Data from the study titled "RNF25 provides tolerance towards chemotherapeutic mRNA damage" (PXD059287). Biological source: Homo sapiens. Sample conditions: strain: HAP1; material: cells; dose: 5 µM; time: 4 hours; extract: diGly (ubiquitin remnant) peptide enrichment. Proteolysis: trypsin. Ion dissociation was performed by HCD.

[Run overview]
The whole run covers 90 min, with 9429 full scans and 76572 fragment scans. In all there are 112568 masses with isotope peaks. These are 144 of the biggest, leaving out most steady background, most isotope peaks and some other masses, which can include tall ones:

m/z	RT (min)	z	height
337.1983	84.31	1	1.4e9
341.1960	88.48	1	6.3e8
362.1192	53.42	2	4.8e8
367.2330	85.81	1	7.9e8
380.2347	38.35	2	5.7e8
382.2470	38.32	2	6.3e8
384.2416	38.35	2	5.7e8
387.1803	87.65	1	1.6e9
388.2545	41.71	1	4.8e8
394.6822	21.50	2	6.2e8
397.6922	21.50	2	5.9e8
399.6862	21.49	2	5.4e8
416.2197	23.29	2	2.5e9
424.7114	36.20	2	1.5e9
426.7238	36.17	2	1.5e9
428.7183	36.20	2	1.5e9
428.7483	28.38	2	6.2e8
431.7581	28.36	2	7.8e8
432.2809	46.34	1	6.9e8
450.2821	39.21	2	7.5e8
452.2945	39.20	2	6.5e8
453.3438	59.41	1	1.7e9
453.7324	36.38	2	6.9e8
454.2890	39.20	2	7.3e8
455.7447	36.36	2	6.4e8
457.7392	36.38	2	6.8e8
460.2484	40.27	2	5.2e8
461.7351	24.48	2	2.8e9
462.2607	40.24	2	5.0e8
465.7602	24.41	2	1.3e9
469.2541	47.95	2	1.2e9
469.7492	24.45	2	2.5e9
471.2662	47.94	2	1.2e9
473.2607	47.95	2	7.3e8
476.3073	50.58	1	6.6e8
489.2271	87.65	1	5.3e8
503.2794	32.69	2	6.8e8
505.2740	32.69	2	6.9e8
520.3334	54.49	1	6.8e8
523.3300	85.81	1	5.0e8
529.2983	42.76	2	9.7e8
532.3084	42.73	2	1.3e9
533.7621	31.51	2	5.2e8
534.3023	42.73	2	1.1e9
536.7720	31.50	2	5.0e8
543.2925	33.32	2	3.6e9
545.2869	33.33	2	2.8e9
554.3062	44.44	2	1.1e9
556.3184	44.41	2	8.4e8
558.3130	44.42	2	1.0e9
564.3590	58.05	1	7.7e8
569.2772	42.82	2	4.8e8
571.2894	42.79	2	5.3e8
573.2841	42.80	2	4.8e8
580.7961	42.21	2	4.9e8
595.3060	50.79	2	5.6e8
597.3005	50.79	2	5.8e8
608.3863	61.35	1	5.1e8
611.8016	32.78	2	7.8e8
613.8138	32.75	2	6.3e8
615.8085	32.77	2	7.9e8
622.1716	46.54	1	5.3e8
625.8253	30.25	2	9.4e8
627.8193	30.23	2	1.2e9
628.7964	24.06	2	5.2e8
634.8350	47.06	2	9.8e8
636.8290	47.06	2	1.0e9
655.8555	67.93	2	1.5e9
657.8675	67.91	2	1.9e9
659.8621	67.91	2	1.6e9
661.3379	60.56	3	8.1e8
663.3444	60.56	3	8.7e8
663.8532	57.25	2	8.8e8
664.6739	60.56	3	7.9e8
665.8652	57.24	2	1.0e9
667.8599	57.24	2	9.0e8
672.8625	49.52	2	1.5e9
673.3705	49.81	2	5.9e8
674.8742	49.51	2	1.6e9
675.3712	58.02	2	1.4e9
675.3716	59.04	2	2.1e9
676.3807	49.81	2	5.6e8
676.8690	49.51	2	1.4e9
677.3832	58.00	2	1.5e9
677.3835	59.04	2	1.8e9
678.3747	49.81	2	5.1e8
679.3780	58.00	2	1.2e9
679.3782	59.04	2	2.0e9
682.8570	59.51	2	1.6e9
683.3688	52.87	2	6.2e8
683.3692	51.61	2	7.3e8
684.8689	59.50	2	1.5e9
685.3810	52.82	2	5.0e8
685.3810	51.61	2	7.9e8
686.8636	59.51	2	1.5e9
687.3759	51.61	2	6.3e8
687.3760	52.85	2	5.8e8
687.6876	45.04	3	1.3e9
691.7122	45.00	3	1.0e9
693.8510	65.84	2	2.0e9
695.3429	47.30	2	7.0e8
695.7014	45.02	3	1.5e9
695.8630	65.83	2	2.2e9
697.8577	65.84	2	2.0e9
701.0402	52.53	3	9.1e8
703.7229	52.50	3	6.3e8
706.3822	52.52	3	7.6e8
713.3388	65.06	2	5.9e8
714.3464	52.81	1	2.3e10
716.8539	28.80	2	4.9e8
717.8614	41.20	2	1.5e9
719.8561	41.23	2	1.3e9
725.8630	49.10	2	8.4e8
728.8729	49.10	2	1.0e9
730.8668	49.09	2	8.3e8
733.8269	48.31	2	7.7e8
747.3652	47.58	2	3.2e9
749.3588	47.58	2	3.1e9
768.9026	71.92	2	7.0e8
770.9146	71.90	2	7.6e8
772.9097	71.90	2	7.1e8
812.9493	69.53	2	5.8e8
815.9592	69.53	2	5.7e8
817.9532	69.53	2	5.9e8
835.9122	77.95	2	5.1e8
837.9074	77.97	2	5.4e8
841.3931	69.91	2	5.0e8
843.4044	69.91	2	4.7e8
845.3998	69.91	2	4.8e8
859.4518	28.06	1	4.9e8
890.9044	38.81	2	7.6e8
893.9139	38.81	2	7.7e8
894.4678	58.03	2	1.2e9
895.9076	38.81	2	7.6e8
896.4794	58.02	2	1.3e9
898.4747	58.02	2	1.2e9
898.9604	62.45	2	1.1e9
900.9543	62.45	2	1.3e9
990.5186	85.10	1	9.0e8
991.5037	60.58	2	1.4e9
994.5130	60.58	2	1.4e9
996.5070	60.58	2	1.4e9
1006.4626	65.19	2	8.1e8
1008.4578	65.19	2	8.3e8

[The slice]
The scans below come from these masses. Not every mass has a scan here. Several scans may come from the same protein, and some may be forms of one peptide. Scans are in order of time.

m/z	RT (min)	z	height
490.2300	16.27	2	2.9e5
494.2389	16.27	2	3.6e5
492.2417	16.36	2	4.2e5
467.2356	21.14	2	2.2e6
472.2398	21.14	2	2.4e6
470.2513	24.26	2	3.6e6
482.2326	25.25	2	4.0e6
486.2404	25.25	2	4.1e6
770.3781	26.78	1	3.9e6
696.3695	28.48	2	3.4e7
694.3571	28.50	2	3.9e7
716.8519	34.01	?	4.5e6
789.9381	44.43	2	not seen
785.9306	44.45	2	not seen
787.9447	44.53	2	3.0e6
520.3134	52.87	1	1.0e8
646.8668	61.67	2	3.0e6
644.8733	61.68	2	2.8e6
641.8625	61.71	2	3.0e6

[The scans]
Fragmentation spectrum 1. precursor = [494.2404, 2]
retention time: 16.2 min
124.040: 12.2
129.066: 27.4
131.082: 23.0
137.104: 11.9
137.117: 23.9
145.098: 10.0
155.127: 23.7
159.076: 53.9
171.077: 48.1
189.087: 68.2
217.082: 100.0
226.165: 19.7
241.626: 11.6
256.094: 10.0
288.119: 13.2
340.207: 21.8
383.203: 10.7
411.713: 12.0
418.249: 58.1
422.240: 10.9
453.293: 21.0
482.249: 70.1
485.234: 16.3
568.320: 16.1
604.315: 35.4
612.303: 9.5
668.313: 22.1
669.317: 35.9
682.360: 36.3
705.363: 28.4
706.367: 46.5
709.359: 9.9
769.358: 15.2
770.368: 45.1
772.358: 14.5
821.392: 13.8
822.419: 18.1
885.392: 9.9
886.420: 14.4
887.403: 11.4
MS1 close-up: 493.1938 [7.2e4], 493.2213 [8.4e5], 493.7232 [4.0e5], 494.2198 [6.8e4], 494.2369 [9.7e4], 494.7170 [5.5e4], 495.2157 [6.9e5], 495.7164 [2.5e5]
Call: TGM(ox)NDLNAK(+8)
Certainty: confident
Other contenders: none found
Source protein: Poly(ADP-ribose) glycohydrolase (PARG, Q86W56)
Peaks accounted for:
- 131.082: a2
- 137.117: y1-H2O
- 155.127: y1
- 159.076: b2
- 226.165: y2
- 340.207: y3
- 453.293: y4
- 485.234: p-H2O 2+
- 568.320: y5
- 682.360: y6
- 822.419: y8-CH4SO
- 886.420: y8

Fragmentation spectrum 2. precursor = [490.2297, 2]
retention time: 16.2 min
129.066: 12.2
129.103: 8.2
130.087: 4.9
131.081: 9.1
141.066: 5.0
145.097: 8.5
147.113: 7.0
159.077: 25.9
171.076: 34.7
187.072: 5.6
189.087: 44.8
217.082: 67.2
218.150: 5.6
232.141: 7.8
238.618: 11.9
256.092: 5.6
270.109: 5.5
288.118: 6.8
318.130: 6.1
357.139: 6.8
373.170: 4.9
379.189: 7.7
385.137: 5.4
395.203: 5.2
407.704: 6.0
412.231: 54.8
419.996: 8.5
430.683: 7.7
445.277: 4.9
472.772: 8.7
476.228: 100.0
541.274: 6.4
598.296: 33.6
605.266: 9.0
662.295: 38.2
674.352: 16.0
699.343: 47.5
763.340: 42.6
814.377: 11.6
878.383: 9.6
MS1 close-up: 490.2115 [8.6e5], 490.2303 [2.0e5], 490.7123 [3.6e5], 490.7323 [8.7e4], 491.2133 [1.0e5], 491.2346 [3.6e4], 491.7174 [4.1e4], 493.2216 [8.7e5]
Compared with scan 1, this peptide measures about 8.02 Da lighter. Recurring here: scan 1's b2. Moved by the same mass: scan 1's y2 to 218.150, y4 to 445.277, y6 to 674.352.
Call: TGM(ox)NDLNAK
Certainty: fairly confident
Other contenders: none found
Source protein: Poly(ADP-ribose) glycohydrolase (PARG, Q86W56)
Peaks accounted for:
- 129.103: y1-H2O
- 130.087: y1-NH3
- 131.081: a2
- 141.066: b2-H2O
- 147.113: y1
- 159.077: b2
- 218.150: y2
- 445.277: y4
- 674.352: y6
Another precursor seems to contribute: TDTGEPM(ox)GR/2 at m/z 490.21, with b2 217.082, y2 232.141, b3 318.130, y4 476.228, y6 662.295, y7 763.340

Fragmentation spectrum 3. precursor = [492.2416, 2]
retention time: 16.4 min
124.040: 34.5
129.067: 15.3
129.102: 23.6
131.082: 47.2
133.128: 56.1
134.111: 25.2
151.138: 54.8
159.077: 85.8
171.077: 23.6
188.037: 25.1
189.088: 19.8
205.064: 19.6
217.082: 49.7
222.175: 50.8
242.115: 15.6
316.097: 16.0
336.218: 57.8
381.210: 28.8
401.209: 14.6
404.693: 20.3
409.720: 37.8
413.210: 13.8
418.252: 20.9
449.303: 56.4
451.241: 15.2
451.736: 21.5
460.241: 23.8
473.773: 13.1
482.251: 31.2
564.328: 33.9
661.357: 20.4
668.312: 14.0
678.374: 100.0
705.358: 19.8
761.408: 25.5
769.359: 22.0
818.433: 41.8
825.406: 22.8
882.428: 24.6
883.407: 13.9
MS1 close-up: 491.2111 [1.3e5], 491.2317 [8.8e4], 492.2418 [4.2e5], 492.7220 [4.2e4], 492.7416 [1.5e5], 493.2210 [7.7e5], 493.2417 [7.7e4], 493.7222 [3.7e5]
Compared with scan 2, this peptide measures about 4.02 Da heavier. Shared peaks include that scan's b2. Moved by the same mass: scan 2's y1 to 151.138, y2 to 222.175, y4 to 449.303, y6 to 678.374.
Call: TGM(ox)NDLNAK(+4)
Certainty: confident
Other contenders: none found
Source protein: Poly(ADP-ribose) glycohydrolase (PARG, Q86W56)
Peaks accounted for:
- 131.082: a2
- 133.128: y1-H2O
- 134.111: y1-NH3
- 151.138: y1
- 159.077: b2
- 205.064: int(GM(ox))
- 222.175: y2
- 242.115: b3-CH4SO
- 336.218: y3
- 381.210: y7-CH4SO 2+
- 404.693: y7-NH3 2+
- 413.210: y7 2+
- 449.303: y4
- 460.241: p-CH4SO 2+
- 564.328: y5
- 678.374: y6
- 761.408: y7-CH4SO
- 818.433: y8-CH4SO
- 825.406: y7
- 882.428: y8

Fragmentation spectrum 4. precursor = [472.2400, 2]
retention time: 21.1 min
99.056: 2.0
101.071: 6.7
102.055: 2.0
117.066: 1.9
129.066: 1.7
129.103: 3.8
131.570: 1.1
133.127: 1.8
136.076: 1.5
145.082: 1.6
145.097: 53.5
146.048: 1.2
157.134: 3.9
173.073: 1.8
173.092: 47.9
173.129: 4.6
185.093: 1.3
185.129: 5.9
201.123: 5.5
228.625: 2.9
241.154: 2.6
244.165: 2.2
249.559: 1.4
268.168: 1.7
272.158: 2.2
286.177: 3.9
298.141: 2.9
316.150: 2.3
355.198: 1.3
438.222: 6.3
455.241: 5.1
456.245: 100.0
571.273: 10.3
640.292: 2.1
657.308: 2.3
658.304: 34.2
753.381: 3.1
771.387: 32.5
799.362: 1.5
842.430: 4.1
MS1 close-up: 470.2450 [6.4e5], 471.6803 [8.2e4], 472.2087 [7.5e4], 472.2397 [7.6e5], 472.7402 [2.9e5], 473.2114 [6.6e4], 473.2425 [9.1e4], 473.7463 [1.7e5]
Call: TALSDPSSR(+10)
Certainty: confident
Other contenders: none found
Source protein: Probable E3 ubiquitin-protein ligase HERC1 (HERC1, Q15751)
Peaks accounted for:
- 145.097: a2
- 173.092: b2
- 173.129: int(LS-CO)
- 185.093: int(PS)
- 185.129: y1
- 201.123: int(LS)
- 228.625: y4 2+
- 268.168: b3-H2O
- 272.158: y2
- 286.177: b3
- 298.141: int(LSD-H2O)
- 316.150: int(LSD)
- 355.198: b4-H2O
- 456.245: y4
- 571.273: y5
- 640.292: y6-H2O
- 658.304: y6
- 753.381: y7-H2O
- 771.387: y7
- 842.430: y8

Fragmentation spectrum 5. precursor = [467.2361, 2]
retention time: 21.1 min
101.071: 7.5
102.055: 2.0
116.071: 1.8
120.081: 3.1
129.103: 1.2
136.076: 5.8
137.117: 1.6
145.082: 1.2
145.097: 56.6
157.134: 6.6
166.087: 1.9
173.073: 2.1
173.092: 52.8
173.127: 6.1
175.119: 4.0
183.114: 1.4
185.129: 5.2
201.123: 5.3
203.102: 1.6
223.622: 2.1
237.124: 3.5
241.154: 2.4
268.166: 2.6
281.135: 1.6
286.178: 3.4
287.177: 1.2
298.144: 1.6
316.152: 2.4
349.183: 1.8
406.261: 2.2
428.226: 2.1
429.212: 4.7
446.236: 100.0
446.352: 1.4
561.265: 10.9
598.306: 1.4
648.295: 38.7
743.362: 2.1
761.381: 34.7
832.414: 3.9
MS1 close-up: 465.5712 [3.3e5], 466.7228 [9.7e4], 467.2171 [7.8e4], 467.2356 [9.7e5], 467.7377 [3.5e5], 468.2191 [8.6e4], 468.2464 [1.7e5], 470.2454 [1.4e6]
Against scan 4, the neutral mass is about 10.01 Da lighter. Recurring here: that scan's b2 and b3. Shifted by that mass, divided by the ion's charge: that scan's y1 to 175.119, y4 to 446.236, y4 2+ to 223.622, y5 to 561.265, y6 to 648.295.
Call: TALSDPSSR
Certainty: confident
Other contenders: none found
Source protein: Probable E3 ubiquitin-protein ligase HERC1 (HERC1, Q15751)
Peaks accounted for:
- 145.097: a2
- 157.134: int(AL-CO)
- 173.092: b2
- 173.127: int(LS-CO)
- 175.119: y1
- 183.114: int(LS-H2O)
- 185.129: int(AL)
- 201.123: int(LS)
- 223.622: y4 2+
- 268.166: b3-H2O
- 281.135: y5 2+
- 286.178: b3
- 316.152: int(LSD)
- 349.183: y3
- 428.226: y4-H2O
- 429.212: y4-NH3
- 446.236: y4
- 561.265: y5
- 648.295: y6
- 743.362: y7-H2O
- 761.381: y7
- 832.414: y8

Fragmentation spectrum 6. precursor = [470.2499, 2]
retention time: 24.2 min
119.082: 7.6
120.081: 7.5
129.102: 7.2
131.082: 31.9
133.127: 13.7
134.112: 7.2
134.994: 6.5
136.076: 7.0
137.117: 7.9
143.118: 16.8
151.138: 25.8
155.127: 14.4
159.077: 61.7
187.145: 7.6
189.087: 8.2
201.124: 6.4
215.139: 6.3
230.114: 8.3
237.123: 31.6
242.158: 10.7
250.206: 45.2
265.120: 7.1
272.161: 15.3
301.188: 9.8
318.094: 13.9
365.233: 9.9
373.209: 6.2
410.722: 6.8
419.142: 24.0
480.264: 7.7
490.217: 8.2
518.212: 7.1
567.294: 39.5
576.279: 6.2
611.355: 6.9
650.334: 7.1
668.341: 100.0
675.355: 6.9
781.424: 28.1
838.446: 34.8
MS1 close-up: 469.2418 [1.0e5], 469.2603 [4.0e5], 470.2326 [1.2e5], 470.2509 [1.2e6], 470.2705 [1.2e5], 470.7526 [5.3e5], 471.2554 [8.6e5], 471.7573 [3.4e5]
Call: TGLTSDDVK(+4)
Certainty: confident
Other contenders: none found
Source protein: Probable E3 ubiquitin-protein ligase HERC1 (HERC1, Q15751)
Peaks accounted for:
- 131.082: a2
- 133.127: y1-H2O
- 134.112: y1-NH3
- 151.138: y1
- 159.077: b2
- 187.145: int(LT-CO)
- 189.087: int(TS)
- 215.139: int(LT)
- 250.206: y2
- 272.161: b3
- 318.094: int(SDD)
- 365.233: y3
- 373.209: b4
- 410.722: y8-H2O 2+
- 419.142: int(TSDD)
- 480.264: y4
- 567.294: y5
- 650.334: y6-H2O
- 668.341: y6
- 781.424: y7
- 838.446: y8

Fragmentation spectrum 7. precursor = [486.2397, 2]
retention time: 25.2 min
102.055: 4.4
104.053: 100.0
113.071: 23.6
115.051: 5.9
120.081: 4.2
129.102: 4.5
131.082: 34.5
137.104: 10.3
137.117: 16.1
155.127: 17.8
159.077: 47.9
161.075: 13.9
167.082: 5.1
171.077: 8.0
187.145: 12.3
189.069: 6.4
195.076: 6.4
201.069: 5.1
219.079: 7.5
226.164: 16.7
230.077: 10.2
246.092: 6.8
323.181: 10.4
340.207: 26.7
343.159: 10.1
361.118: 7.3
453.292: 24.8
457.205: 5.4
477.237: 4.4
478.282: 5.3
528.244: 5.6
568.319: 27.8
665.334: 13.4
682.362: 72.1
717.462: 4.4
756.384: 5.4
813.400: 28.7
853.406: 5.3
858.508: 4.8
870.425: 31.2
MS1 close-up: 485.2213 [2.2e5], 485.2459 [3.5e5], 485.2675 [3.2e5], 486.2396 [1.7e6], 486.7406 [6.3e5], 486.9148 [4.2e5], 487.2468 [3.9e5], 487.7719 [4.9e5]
Against scan 1, this peptide measures about 16.00 Da lighter. The peaks in common include scan 1's b2, y1, y2, y3, y4, y5 and y6. Moved by the same mass: scan 1's y8 to 870.425.
Call: TGMNDLNAK(+8)
Certainty: confident
Other contenders: none found
Source protein: Poly(ADP-ribose) glycohydrolase (PARG, Q86W56)
Peaks accounted for:
- 104.053: Imm-M
- 131.082: a2
- 137.117: y1-H2O
- 155.127: y1
- 159.077: b2
- 161.075: int(GM-CO)
- 189.069: int(GM)
- 226.164: y2
- 230.077: int(ND)
- 246.092: int(MN)
- 323.181: y3-NH3
- 340.207: y3
- 343.159: int(NDL)
- 361.118: int(MND)
- 453.292: y4
- 457.205: int(NDLN)
- 477.237: p-H2O 2+
- 568.319: y5
- 665.334: y6-NH3
- 682.362: y6
- 813.400: y7
- 870.425: y8

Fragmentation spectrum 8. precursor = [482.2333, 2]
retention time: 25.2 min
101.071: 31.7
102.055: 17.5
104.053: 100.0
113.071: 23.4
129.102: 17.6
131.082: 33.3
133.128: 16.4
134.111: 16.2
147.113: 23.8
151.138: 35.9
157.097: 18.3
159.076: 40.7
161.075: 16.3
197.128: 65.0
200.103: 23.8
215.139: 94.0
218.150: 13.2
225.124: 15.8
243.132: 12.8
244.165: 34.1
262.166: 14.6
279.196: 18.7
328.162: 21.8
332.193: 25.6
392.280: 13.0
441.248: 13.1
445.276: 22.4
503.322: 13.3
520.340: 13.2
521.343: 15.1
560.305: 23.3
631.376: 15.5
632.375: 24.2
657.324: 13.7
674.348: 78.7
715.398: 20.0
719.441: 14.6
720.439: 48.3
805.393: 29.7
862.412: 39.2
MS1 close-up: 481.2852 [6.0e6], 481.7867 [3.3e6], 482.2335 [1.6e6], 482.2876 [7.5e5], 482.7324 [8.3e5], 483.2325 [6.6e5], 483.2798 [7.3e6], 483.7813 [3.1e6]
Against scan 7, this peptide measures about 8.01 Da lighter. Shared peaks include scan 7's b2. Moved by the same mass: scan 7's y1 to 147.113, y2 to 218.150, y3 to 332.193, y4 to 445.276, y5 to 560.305.
Call: TGMNDLNAK
Certainty: confident
Other contenders: none found
Source protein: Poly(ADP-ribose) glycohydrolase (PARG, Q86W56)
Peaks accounted for:
- 104.053: Imm-M
- 129.102: y1-H2O
- 131.082: a2
- 147.113: y1
- 159.076: b2
- 218.150: y2
- 332.193: y3
- 445.276: y4
- 560.305: y5
- 657.324: y6-NH3
- 674.348: y6
- 805.393: y7
- 862.412: y8

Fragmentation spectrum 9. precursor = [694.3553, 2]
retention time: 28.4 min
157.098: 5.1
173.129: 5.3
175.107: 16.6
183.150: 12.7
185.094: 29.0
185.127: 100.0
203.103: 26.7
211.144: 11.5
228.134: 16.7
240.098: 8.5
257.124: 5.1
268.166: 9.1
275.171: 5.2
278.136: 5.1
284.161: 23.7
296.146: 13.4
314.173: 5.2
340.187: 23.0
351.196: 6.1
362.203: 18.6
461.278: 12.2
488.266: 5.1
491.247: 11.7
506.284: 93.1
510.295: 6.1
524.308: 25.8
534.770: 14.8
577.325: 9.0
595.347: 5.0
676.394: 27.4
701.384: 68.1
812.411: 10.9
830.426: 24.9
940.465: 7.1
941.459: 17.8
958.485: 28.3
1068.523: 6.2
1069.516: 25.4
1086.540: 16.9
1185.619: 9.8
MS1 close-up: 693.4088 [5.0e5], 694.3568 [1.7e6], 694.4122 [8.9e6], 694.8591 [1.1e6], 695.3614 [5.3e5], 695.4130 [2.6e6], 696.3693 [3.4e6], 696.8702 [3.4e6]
Call: TTVQQEPLESGAK
Certainty: confident
Other contenders: none found
Source protein: YLP motif-containing protein 1 (YLPM1, P49750)
Peaks accounted for:
- 175.107: a2
- 183.150: int(PL-CO)
- 185.094: b2-H2O
- 203.103: b2
- 211.144: int(PL)
- 228.134: int(VQ)
- 257.124: int(QQ)
- 275.171: y3
- 284.161: b3-H2O
- 340.187: int(EPL)
- 351.196: y7 2+
- 362.203: y4
- 491.247: y5
- 534.770: y10-H2O 2+
- 701.384: y7
- 812.411: y8-H2O
- 830.426: y8
- 941.459: y9-NH3
- 958.485: y9
- 1069.516: y10-NH3
- 1086.540: y10
- 1185.619: y11

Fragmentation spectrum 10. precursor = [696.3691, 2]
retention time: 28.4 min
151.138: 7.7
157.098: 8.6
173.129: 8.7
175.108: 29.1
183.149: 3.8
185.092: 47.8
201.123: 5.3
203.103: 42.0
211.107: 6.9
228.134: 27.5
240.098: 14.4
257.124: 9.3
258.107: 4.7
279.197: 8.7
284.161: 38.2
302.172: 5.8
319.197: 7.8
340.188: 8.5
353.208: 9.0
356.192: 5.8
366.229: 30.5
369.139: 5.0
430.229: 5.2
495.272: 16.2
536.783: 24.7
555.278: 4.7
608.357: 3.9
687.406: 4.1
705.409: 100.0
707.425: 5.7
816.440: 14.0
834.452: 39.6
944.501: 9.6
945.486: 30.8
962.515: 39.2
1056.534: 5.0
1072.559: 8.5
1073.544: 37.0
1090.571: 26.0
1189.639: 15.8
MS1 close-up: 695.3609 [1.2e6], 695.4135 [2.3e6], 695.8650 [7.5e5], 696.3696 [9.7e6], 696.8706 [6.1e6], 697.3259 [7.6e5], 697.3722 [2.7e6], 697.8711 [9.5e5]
Relative to scan 9, the neutral mass is about 4.03 Da heavier. The peaks in common include scan 9's b2. Moved by the same mass, divided by the ion's charge: scan 9's y3 to 279.197, y4 to 366.229, y5 to 495.272, y7 to 705.409, y7 2+ to 353.208.
Call: TTVQQEPLESGAK(+4)
Certainty: confident
Other contenders: none found
Source protein: YLP motif-containing protein 1 (YLPM1, P49750)
Peaks accounted for:
- 151.138: y1
- 173.129: int(TV-CO)
- 175.108: a2
- 185.092: b2-H2O
- 201.123: int(TV)
- 203.103: b2
- 228.134: int(VQ)
- 240.098: int(QE-H2O)
- 257.124: int(QQ)
- 258.107: int(QE)
- 279.197: y3
- 284.161: b3-H2O
- 302.172: b3
- 340.188: int(EPL)
- 353.208: y7 2+
- 356.192: int(VQQ)
- 366.229: y4
- 430.229: b4
- 495.272: y5
- 536.783: y10-H2O 2+
- 555.278: int(PLESGA)
- 608.357: y6
- 705.409: y7
- 816.440: y8-H2O
- 834.452: y8
- 944.501: y9-H2O
- 945.486: y9-NH3
- 962.515: y9
- 1072.559: y10-H2O
- 1073.544: y10-NH3
- 1090.571: y10
- 1189.639: y11

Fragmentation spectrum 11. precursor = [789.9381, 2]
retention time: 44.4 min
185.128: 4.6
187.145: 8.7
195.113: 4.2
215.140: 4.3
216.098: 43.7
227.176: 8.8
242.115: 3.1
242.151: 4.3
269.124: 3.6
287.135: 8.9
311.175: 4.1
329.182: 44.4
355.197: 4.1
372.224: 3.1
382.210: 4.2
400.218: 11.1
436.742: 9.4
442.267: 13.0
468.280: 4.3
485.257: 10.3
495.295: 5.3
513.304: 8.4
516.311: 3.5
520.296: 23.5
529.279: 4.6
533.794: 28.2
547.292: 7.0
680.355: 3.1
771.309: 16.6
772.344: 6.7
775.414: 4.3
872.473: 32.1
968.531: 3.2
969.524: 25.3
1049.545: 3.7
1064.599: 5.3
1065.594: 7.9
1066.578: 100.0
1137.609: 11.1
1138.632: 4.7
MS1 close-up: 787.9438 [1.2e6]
Call: SQLLAPPPPSAPPGNK(+8)
Certainty: confident
Other contenders: none found
Source protein: YLP motif-containing protein 1 (YLPM1, P49750)
Peaks accounted for:
- 185.128: int(LA)
- 195.113: int(PP)
- 216.098: b2
- 227.176: int(LL)
- 242.151: int(QL)
- 269.124: int(PGN)
- 311.175: b3-H2O
- 329.182: b3
- 436.742: y9 2+
- 442.267: b4
- 495.295: b5-H2O
- 513.304: b5
- 520.296: y5
- 533.794: y11 2+
- 547.292: int(PPPPSA)
- 775.414: y8
- 872.473: y9
- 969.524: y10
- 1049.545: y11-NH3
- 1066.578: y11
- 1137.609: y12
- 1138.632: b12-H2O

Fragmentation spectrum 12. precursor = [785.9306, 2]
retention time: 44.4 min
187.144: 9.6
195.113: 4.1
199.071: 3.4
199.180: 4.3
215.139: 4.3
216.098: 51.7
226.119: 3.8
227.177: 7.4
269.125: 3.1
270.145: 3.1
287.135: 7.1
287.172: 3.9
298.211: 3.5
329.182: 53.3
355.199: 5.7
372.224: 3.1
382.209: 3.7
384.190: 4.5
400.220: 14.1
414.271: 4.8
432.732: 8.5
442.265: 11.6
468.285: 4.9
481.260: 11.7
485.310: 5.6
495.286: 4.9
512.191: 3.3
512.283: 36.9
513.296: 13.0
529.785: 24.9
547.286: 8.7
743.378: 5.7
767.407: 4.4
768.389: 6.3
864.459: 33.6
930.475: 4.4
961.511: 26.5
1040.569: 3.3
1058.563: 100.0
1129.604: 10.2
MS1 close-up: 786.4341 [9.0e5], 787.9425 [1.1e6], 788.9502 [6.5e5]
Compared with scan 11, the neutral mass is about 8.01 Da lighter. Shared peaks include that scan's b2, b3 and b4. Moved by the same mass, divided by the ion's charge: scan 11's y5 to 512.283, y8 to 767.407, y9 to 864.459, y9 2+ to 432.732, y10 to 961.511.
Call: SQLLAPPPPSAPPGNK
Certainty: confident
Other contenders: none found
Source protein: YLP motif-containing protein 1 (YLPM1, P49750)
Peaks accounted for:
- 195.113: int(PP)
- 199.071: b2-NH3
- 199.180: int(LL-CO)
- 216.098: b2
- 227.177: int(LL)
- 269.125: int(PGN)
- 298.211: int(LLA)
- 329.182: b3
- 414.271: a4
- 432.732: y9 2+
- 442.265: b4
- 481.260: y10 2+
- 512.283: y5
- 529.785: y11 2+
- 547.286: int(PPPPSA)
- 767.407: y8
- 864.459: y9
- 961.511: y10
- 1058.563: y11
- 1129.604: y12

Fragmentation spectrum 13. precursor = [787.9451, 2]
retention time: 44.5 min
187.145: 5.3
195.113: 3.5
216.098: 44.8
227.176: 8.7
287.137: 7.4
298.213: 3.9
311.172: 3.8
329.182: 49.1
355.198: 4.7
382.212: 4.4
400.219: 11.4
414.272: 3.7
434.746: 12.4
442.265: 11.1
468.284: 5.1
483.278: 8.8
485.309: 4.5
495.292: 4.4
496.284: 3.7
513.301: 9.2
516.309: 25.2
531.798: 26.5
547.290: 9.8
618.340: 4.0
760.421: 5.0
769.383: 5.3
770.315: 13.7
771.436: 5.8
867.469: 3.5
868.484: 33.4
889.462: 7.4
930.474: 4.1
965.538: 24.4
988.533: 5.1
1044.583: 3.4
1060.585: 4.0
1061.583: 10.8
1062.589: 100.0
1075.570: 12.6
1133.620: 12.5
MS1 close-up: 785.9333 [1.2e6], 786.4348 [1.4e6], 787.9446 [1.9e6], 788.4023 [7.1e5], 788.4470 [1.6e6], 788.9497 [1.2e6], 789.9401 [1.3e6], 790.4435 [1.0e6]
Compared with scan 12, this peptide measures about 4.03 Da heavier. Shared peaks include that scan's b2, b3 and b4. Shifted by that mass, divided by the ion's charge: scan 12's y5 to 516.309, y8 to 771.436, y9 to 868.484, y9 2+ to 434.746, y10 to 965.538.
Call: SQLLAPPPPSAPPGNK(+4)
Certainty: confident
Other contenders: none found
Source protein: YLP motif-containing protein 1 (YLPM1, P49750)
Peaks accounted for:
- 195.113: int(PP)
- 216.098: b2
- 227.176: int(LL)
- 298.213: int(LLA)
- 311.172: b3-H2O
- 329.182: b3
- 414.272: a4
- 434.746: y9 2+
- 442.265: b4
- 485.309: a5
- 495.292: b5-H2O
- 513.301: b5
- 516.309: y5
- 531.798: y11 2+
- 547.290: int(PPPPSA)
- 771.436: y8
- 868.484: y9
- 965.538: y10
- 1044.583: y11-H2O
- 1062.589: y11
- 1133.620: y12

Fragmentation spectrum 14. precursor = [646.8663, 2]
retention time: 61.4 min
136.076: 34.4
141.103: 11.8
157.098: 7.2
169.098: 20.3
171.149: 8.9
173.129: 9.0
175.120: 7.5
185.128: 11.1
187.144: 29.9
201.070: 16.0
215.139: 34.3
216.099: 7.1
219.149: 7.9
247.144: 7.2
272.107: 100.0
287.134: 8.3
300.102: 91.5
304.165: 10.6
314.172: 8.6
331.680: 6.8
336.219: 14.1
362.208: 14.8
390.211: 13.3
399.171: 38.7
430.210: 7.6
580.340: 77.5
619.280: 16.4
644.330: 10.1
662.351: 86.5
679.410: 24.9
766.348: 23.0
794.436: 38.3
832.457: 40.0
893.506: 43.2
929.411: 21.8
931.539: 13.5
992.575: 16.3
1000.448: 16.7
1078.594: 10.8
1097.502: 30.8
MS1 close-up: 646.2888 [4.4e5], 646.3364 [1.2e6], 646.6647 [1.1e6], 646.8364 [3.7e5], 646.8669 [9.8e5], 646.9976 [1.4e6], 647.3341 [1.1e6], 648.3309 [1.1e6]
Call: TLFVGLPPPADR(+10)
Certainty: leaning
Other contenders: none found
Source protein: Nuclear valosin-containing protein-like (NVL, O15381), if the peptide is right
Peaks accounted for:
- 185.128: y1
- 187.144: a2
- 215.139: b2
- 304.165: int(FVG)
- 331.680: y6 2+
- 362.208: b3
- 662.351: y6
- 832.457: y8
- 1078.594: y10

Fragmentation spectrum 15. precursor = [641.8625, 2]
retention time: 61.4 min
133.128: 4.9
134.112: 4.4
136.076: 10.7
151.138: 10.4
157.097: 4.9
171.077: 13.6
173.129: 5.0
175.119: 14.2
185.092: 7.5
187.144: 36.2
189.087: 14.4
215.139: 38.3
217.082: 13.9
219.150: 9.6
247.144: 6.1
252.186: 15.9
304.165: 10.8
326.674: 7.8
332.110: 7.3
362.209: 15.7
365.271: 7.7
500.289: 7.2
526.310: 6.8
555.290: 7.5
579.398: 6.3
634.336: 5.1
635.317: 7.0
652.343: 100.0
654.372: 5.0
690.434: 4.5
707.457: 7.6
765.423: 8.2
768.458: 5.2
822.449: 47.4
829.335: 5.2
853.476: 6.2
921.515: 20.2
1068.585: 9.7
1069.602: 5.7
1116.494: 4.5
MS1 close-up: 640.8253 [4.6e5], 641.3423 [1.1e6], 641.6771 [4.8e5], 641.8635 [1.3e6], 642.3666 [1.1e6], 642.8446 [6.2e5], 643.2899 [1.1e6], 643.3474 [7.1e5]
Call: TLFVGLPPPADR
Certainty: confident
Other contenders: none found
Source protein: Nuclear valosin-containing protein-like (NVL, O15381)
Peaks accounted for:
- 157.097: int(VG)
- 175.119: y1
- 187.144: a2
- 215.139: b2
- 219.150: int(FV-CO)
- 247.144: int(FV)
- 304.165: int(FVG)
- 326.674: y6 2+
- 362.209: b3
- 500.289: b5-H2O
- 555.290: y5
- 634.336: y6-H2O
- 635.317: y6-NH3
- 652.343: y6
- 765.423: y7
- 822.449: y8
- 921.515: y9
- 1068.585: y10

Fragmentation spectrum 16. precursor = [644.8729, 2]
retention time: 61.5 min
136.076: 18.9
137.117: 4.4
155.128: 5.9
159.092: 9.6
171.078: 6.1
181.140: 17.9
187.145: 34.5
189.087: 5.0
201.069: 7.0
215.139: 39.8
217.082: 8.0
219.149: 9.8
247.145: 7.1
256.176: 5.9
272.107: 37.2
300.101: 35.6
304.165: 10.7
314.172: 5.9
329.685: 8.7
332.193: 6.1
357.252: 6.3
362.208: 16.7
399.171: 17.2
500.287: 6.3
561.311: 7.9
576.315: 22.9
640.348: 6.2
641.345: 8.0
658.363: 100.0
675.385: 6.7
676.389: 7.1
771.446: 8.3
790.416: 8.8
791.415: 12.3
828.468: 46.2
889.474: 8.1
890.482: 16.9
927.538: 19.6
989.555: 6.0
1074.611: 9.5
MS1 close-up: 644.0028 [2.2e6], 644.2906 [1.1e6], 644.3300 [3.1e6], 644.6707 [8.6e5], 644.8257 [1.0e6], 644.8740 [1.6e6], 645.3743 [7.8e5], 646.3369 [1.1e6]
Compared with scan 15, this peptide measures about 6.02 Da heavier. Shared peaks include that scan's b2 and b3. Shifted by that mass, divided by the ion's charge: that scan's y1 to 181.140, y5 to 561.311, y6 to 658.363, y6 2+ to 329.685, y7 to 771.446.
Call: TLFVGLPPPADR(+6)
Certainty: confident
Other contenders: none found
Source protein: Nuclear valosin-containing protein-like (NVL, O15381)
Peaks accounted for:
- 181.140: y1
- 187.145: a2
- 215.139: b2
- 219.149: int(FV-CO)
- 247.145: int(FV)
- 304.165: int(FVG)
- 329.685: y6 2+
- 362.208: b3
- 500.287: b5-H2O
- 561.311: y5
- 640.348: y6-H2O
- 658.363: y6
- 771.446: y7
- 828.468: y8
- 927.538: y9
- 1074.611: y10

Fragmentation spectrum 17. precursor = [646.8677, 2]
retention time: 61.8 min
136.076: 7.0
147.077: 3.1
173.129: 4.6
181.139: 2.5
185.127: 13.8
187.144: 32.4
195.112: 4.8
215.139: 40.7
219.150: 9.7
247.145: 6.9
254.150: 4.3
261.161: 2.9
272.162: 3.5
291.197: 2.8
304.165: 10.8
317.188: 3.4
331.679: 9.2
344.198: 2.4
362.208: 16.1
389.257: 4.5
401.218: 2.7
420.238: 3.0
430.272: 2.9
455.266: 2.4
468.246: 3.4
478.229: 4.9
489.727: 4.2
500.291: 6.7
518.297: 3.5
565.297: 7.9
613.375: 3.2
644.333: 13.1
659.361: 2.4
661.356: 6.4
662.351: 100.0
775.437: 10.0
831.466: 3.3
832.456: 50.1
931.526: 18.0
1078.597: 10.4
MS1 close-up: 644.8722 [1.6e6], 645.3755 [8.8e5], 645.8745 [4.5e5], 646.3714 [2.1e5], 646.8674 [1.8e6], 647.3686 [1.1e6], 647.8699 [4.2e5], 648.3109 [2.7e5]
Relative to scan 15, the neutral mass is about 10.01 Da heavier. The peaks in common include that scan's b2 and b3. Shifted by that mass, divided by the ion's charge: scan 15's y1 to 185.127, y5 to 565.297, y6 to 662.351, y6 2+ to 331.679, y7 to 775.437.
Call: TLFVGLPPPADR(+10)
Certainty: confident
Other contenders: none found
Source protein: Nuclear valosin-containing protein-like (NVL, O15381)
Peaks accounted for:
- 185.127: y1
- 187.144: a2
- 195.112: int(PP)
- 215.139: b2
- 219.150: int(FV-CO)
- 247.145: int(FV)
- 261.161: int(LF)
- 304.165: int(FVG)
- 331.679: y6 2+
- 344.198: b3-H2O
- 362.208: b3
- 468.246: y4
- 478.229: int(PPPAD)
- 500.291: b5-H2O
- 518.297: b5
- 565.297: y5
- 613.375: b6-H2O
- 662.351: y6
- 775.437: y7
- 832.456: y8
- 931.526: y9
- 1078.597: y10

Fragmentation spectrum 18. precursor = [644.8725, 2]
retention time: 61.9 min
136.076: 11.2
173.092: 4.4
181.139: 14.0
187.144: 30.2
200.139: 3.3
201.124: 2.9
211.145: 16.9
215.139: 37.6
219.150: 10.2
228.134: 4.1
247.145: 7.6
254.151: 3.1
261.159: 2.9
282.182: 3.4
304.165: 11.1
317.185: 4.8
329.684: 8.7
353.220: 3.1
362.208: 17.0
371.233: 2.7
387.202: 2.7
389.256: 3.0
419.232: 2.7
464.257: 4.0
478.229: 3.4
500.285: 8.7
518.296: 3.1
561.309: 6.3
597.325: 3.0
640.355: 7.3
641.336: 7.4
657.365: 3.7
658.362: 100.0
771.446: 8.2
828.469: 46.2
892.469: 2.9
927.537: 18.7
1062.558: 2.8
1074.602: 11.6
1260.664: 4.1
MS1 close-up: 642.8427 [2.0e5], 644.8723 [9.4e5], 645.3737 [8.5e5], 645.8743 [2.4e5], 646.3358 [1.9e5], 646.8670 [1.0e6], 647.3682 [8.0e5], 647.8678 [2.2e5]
The same precursor as scan 16 and at about the same time. The peaks in common include that scan's y1, y5, y6, y6 2+, y7, y8, y9 and y10.
Call: TLFVGLPPPADR(+6)
Certainty: confident
Other contenders: none found
Source protein: Nuclear valosin-containing protein-like (NVL, O15381)
Peaks accounted for:
- 181.139: y1
- 187.144: a2
- 211.145: int(LP)
- 215.139: b2
- 219.150: int(FV-CO)
- 247.145: int(FV)
- 261.159: int(LF)
- 304.165: int(FVG)
- 329.684: y6 2+
- 362.208: b3
- 464.257: y4
- 478.229: int(PPPAD)
- 500.285: b5-H2O
- 518.296: b5
- 561.309: y5
- 640.355: y6-H2O
- 641.336: y6-NH3
- 658.362: y6
- 771.446: y7
- 828.469: y8
- 927.537: y9
- 1074.602: y10

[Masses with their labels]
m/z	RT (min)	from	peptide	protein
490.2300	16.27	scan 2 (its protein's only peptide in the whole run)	TGM(ox)NDLNAK	PARG (rests on one peptide)
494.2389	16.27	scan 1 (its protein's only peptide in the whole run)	TGM(ox)NDLNAK(+8)	PARG (rests on one peptide)
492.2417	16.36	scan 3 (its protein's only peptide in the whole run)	TGM(ox)NDLNAK(+4)	PARG (rests on one peptide)
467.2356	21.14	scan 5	TALSDPSSR	HERC1
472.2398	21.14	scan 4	TALSDPSSR(+10)	HERC1
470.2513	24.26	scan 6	TGLTSDDVK(+4)	HERC1
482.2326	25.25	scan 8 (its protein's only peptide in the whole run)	TGMNDLNAK	PARG (rests on one peptide)
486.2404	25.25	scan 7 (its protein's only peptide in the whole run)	TGMNDLNAK(+8)	PARG (rests on one peptide)
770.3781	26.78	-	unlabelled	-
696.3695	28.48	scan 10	TTVQQEPLESGAK(+4)	YLPM1
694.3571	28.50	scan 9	TTVQQEPLESGAK	YLPM1
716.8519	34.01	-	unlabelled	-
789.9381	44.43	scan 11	SQLLAPPPPSAPPGNK(+8)	YLPM1
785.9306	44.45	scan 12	SQLLAPPPPSAPPGNK	YLPM1
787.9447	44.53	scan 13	SQLLAPPPPSAPPGNK(+4)	YLPM1
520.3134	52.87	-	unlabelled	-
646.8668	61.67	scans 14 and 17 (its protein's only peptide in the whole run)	TLFVGLPPPADR(+10)	NVL (rests on one peptide)
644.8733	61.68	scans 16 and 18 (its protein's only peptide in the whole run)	TLFVGLPPPADR(+6)	NVL (rests on one peptide)
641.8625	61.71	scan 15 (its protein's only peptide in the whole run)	TLFVGLPPPADR	NVL (rests on one peptide)

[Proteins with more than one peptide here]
- Scans 4, 5 and 6: 2 peptides of Probable E3 ubiquitin-protein ligase HERC1 (HERC1, Q15751). These scans cover residues 2442-2450 and 2735-2743 of its 4861 residues.
- Scans 9, 10, 11, 12 and 13: 2 peptides of YLP motif-containing protein 1 (YLPM1, P49750). These scans cover residues 242-270 of its 2146 residues.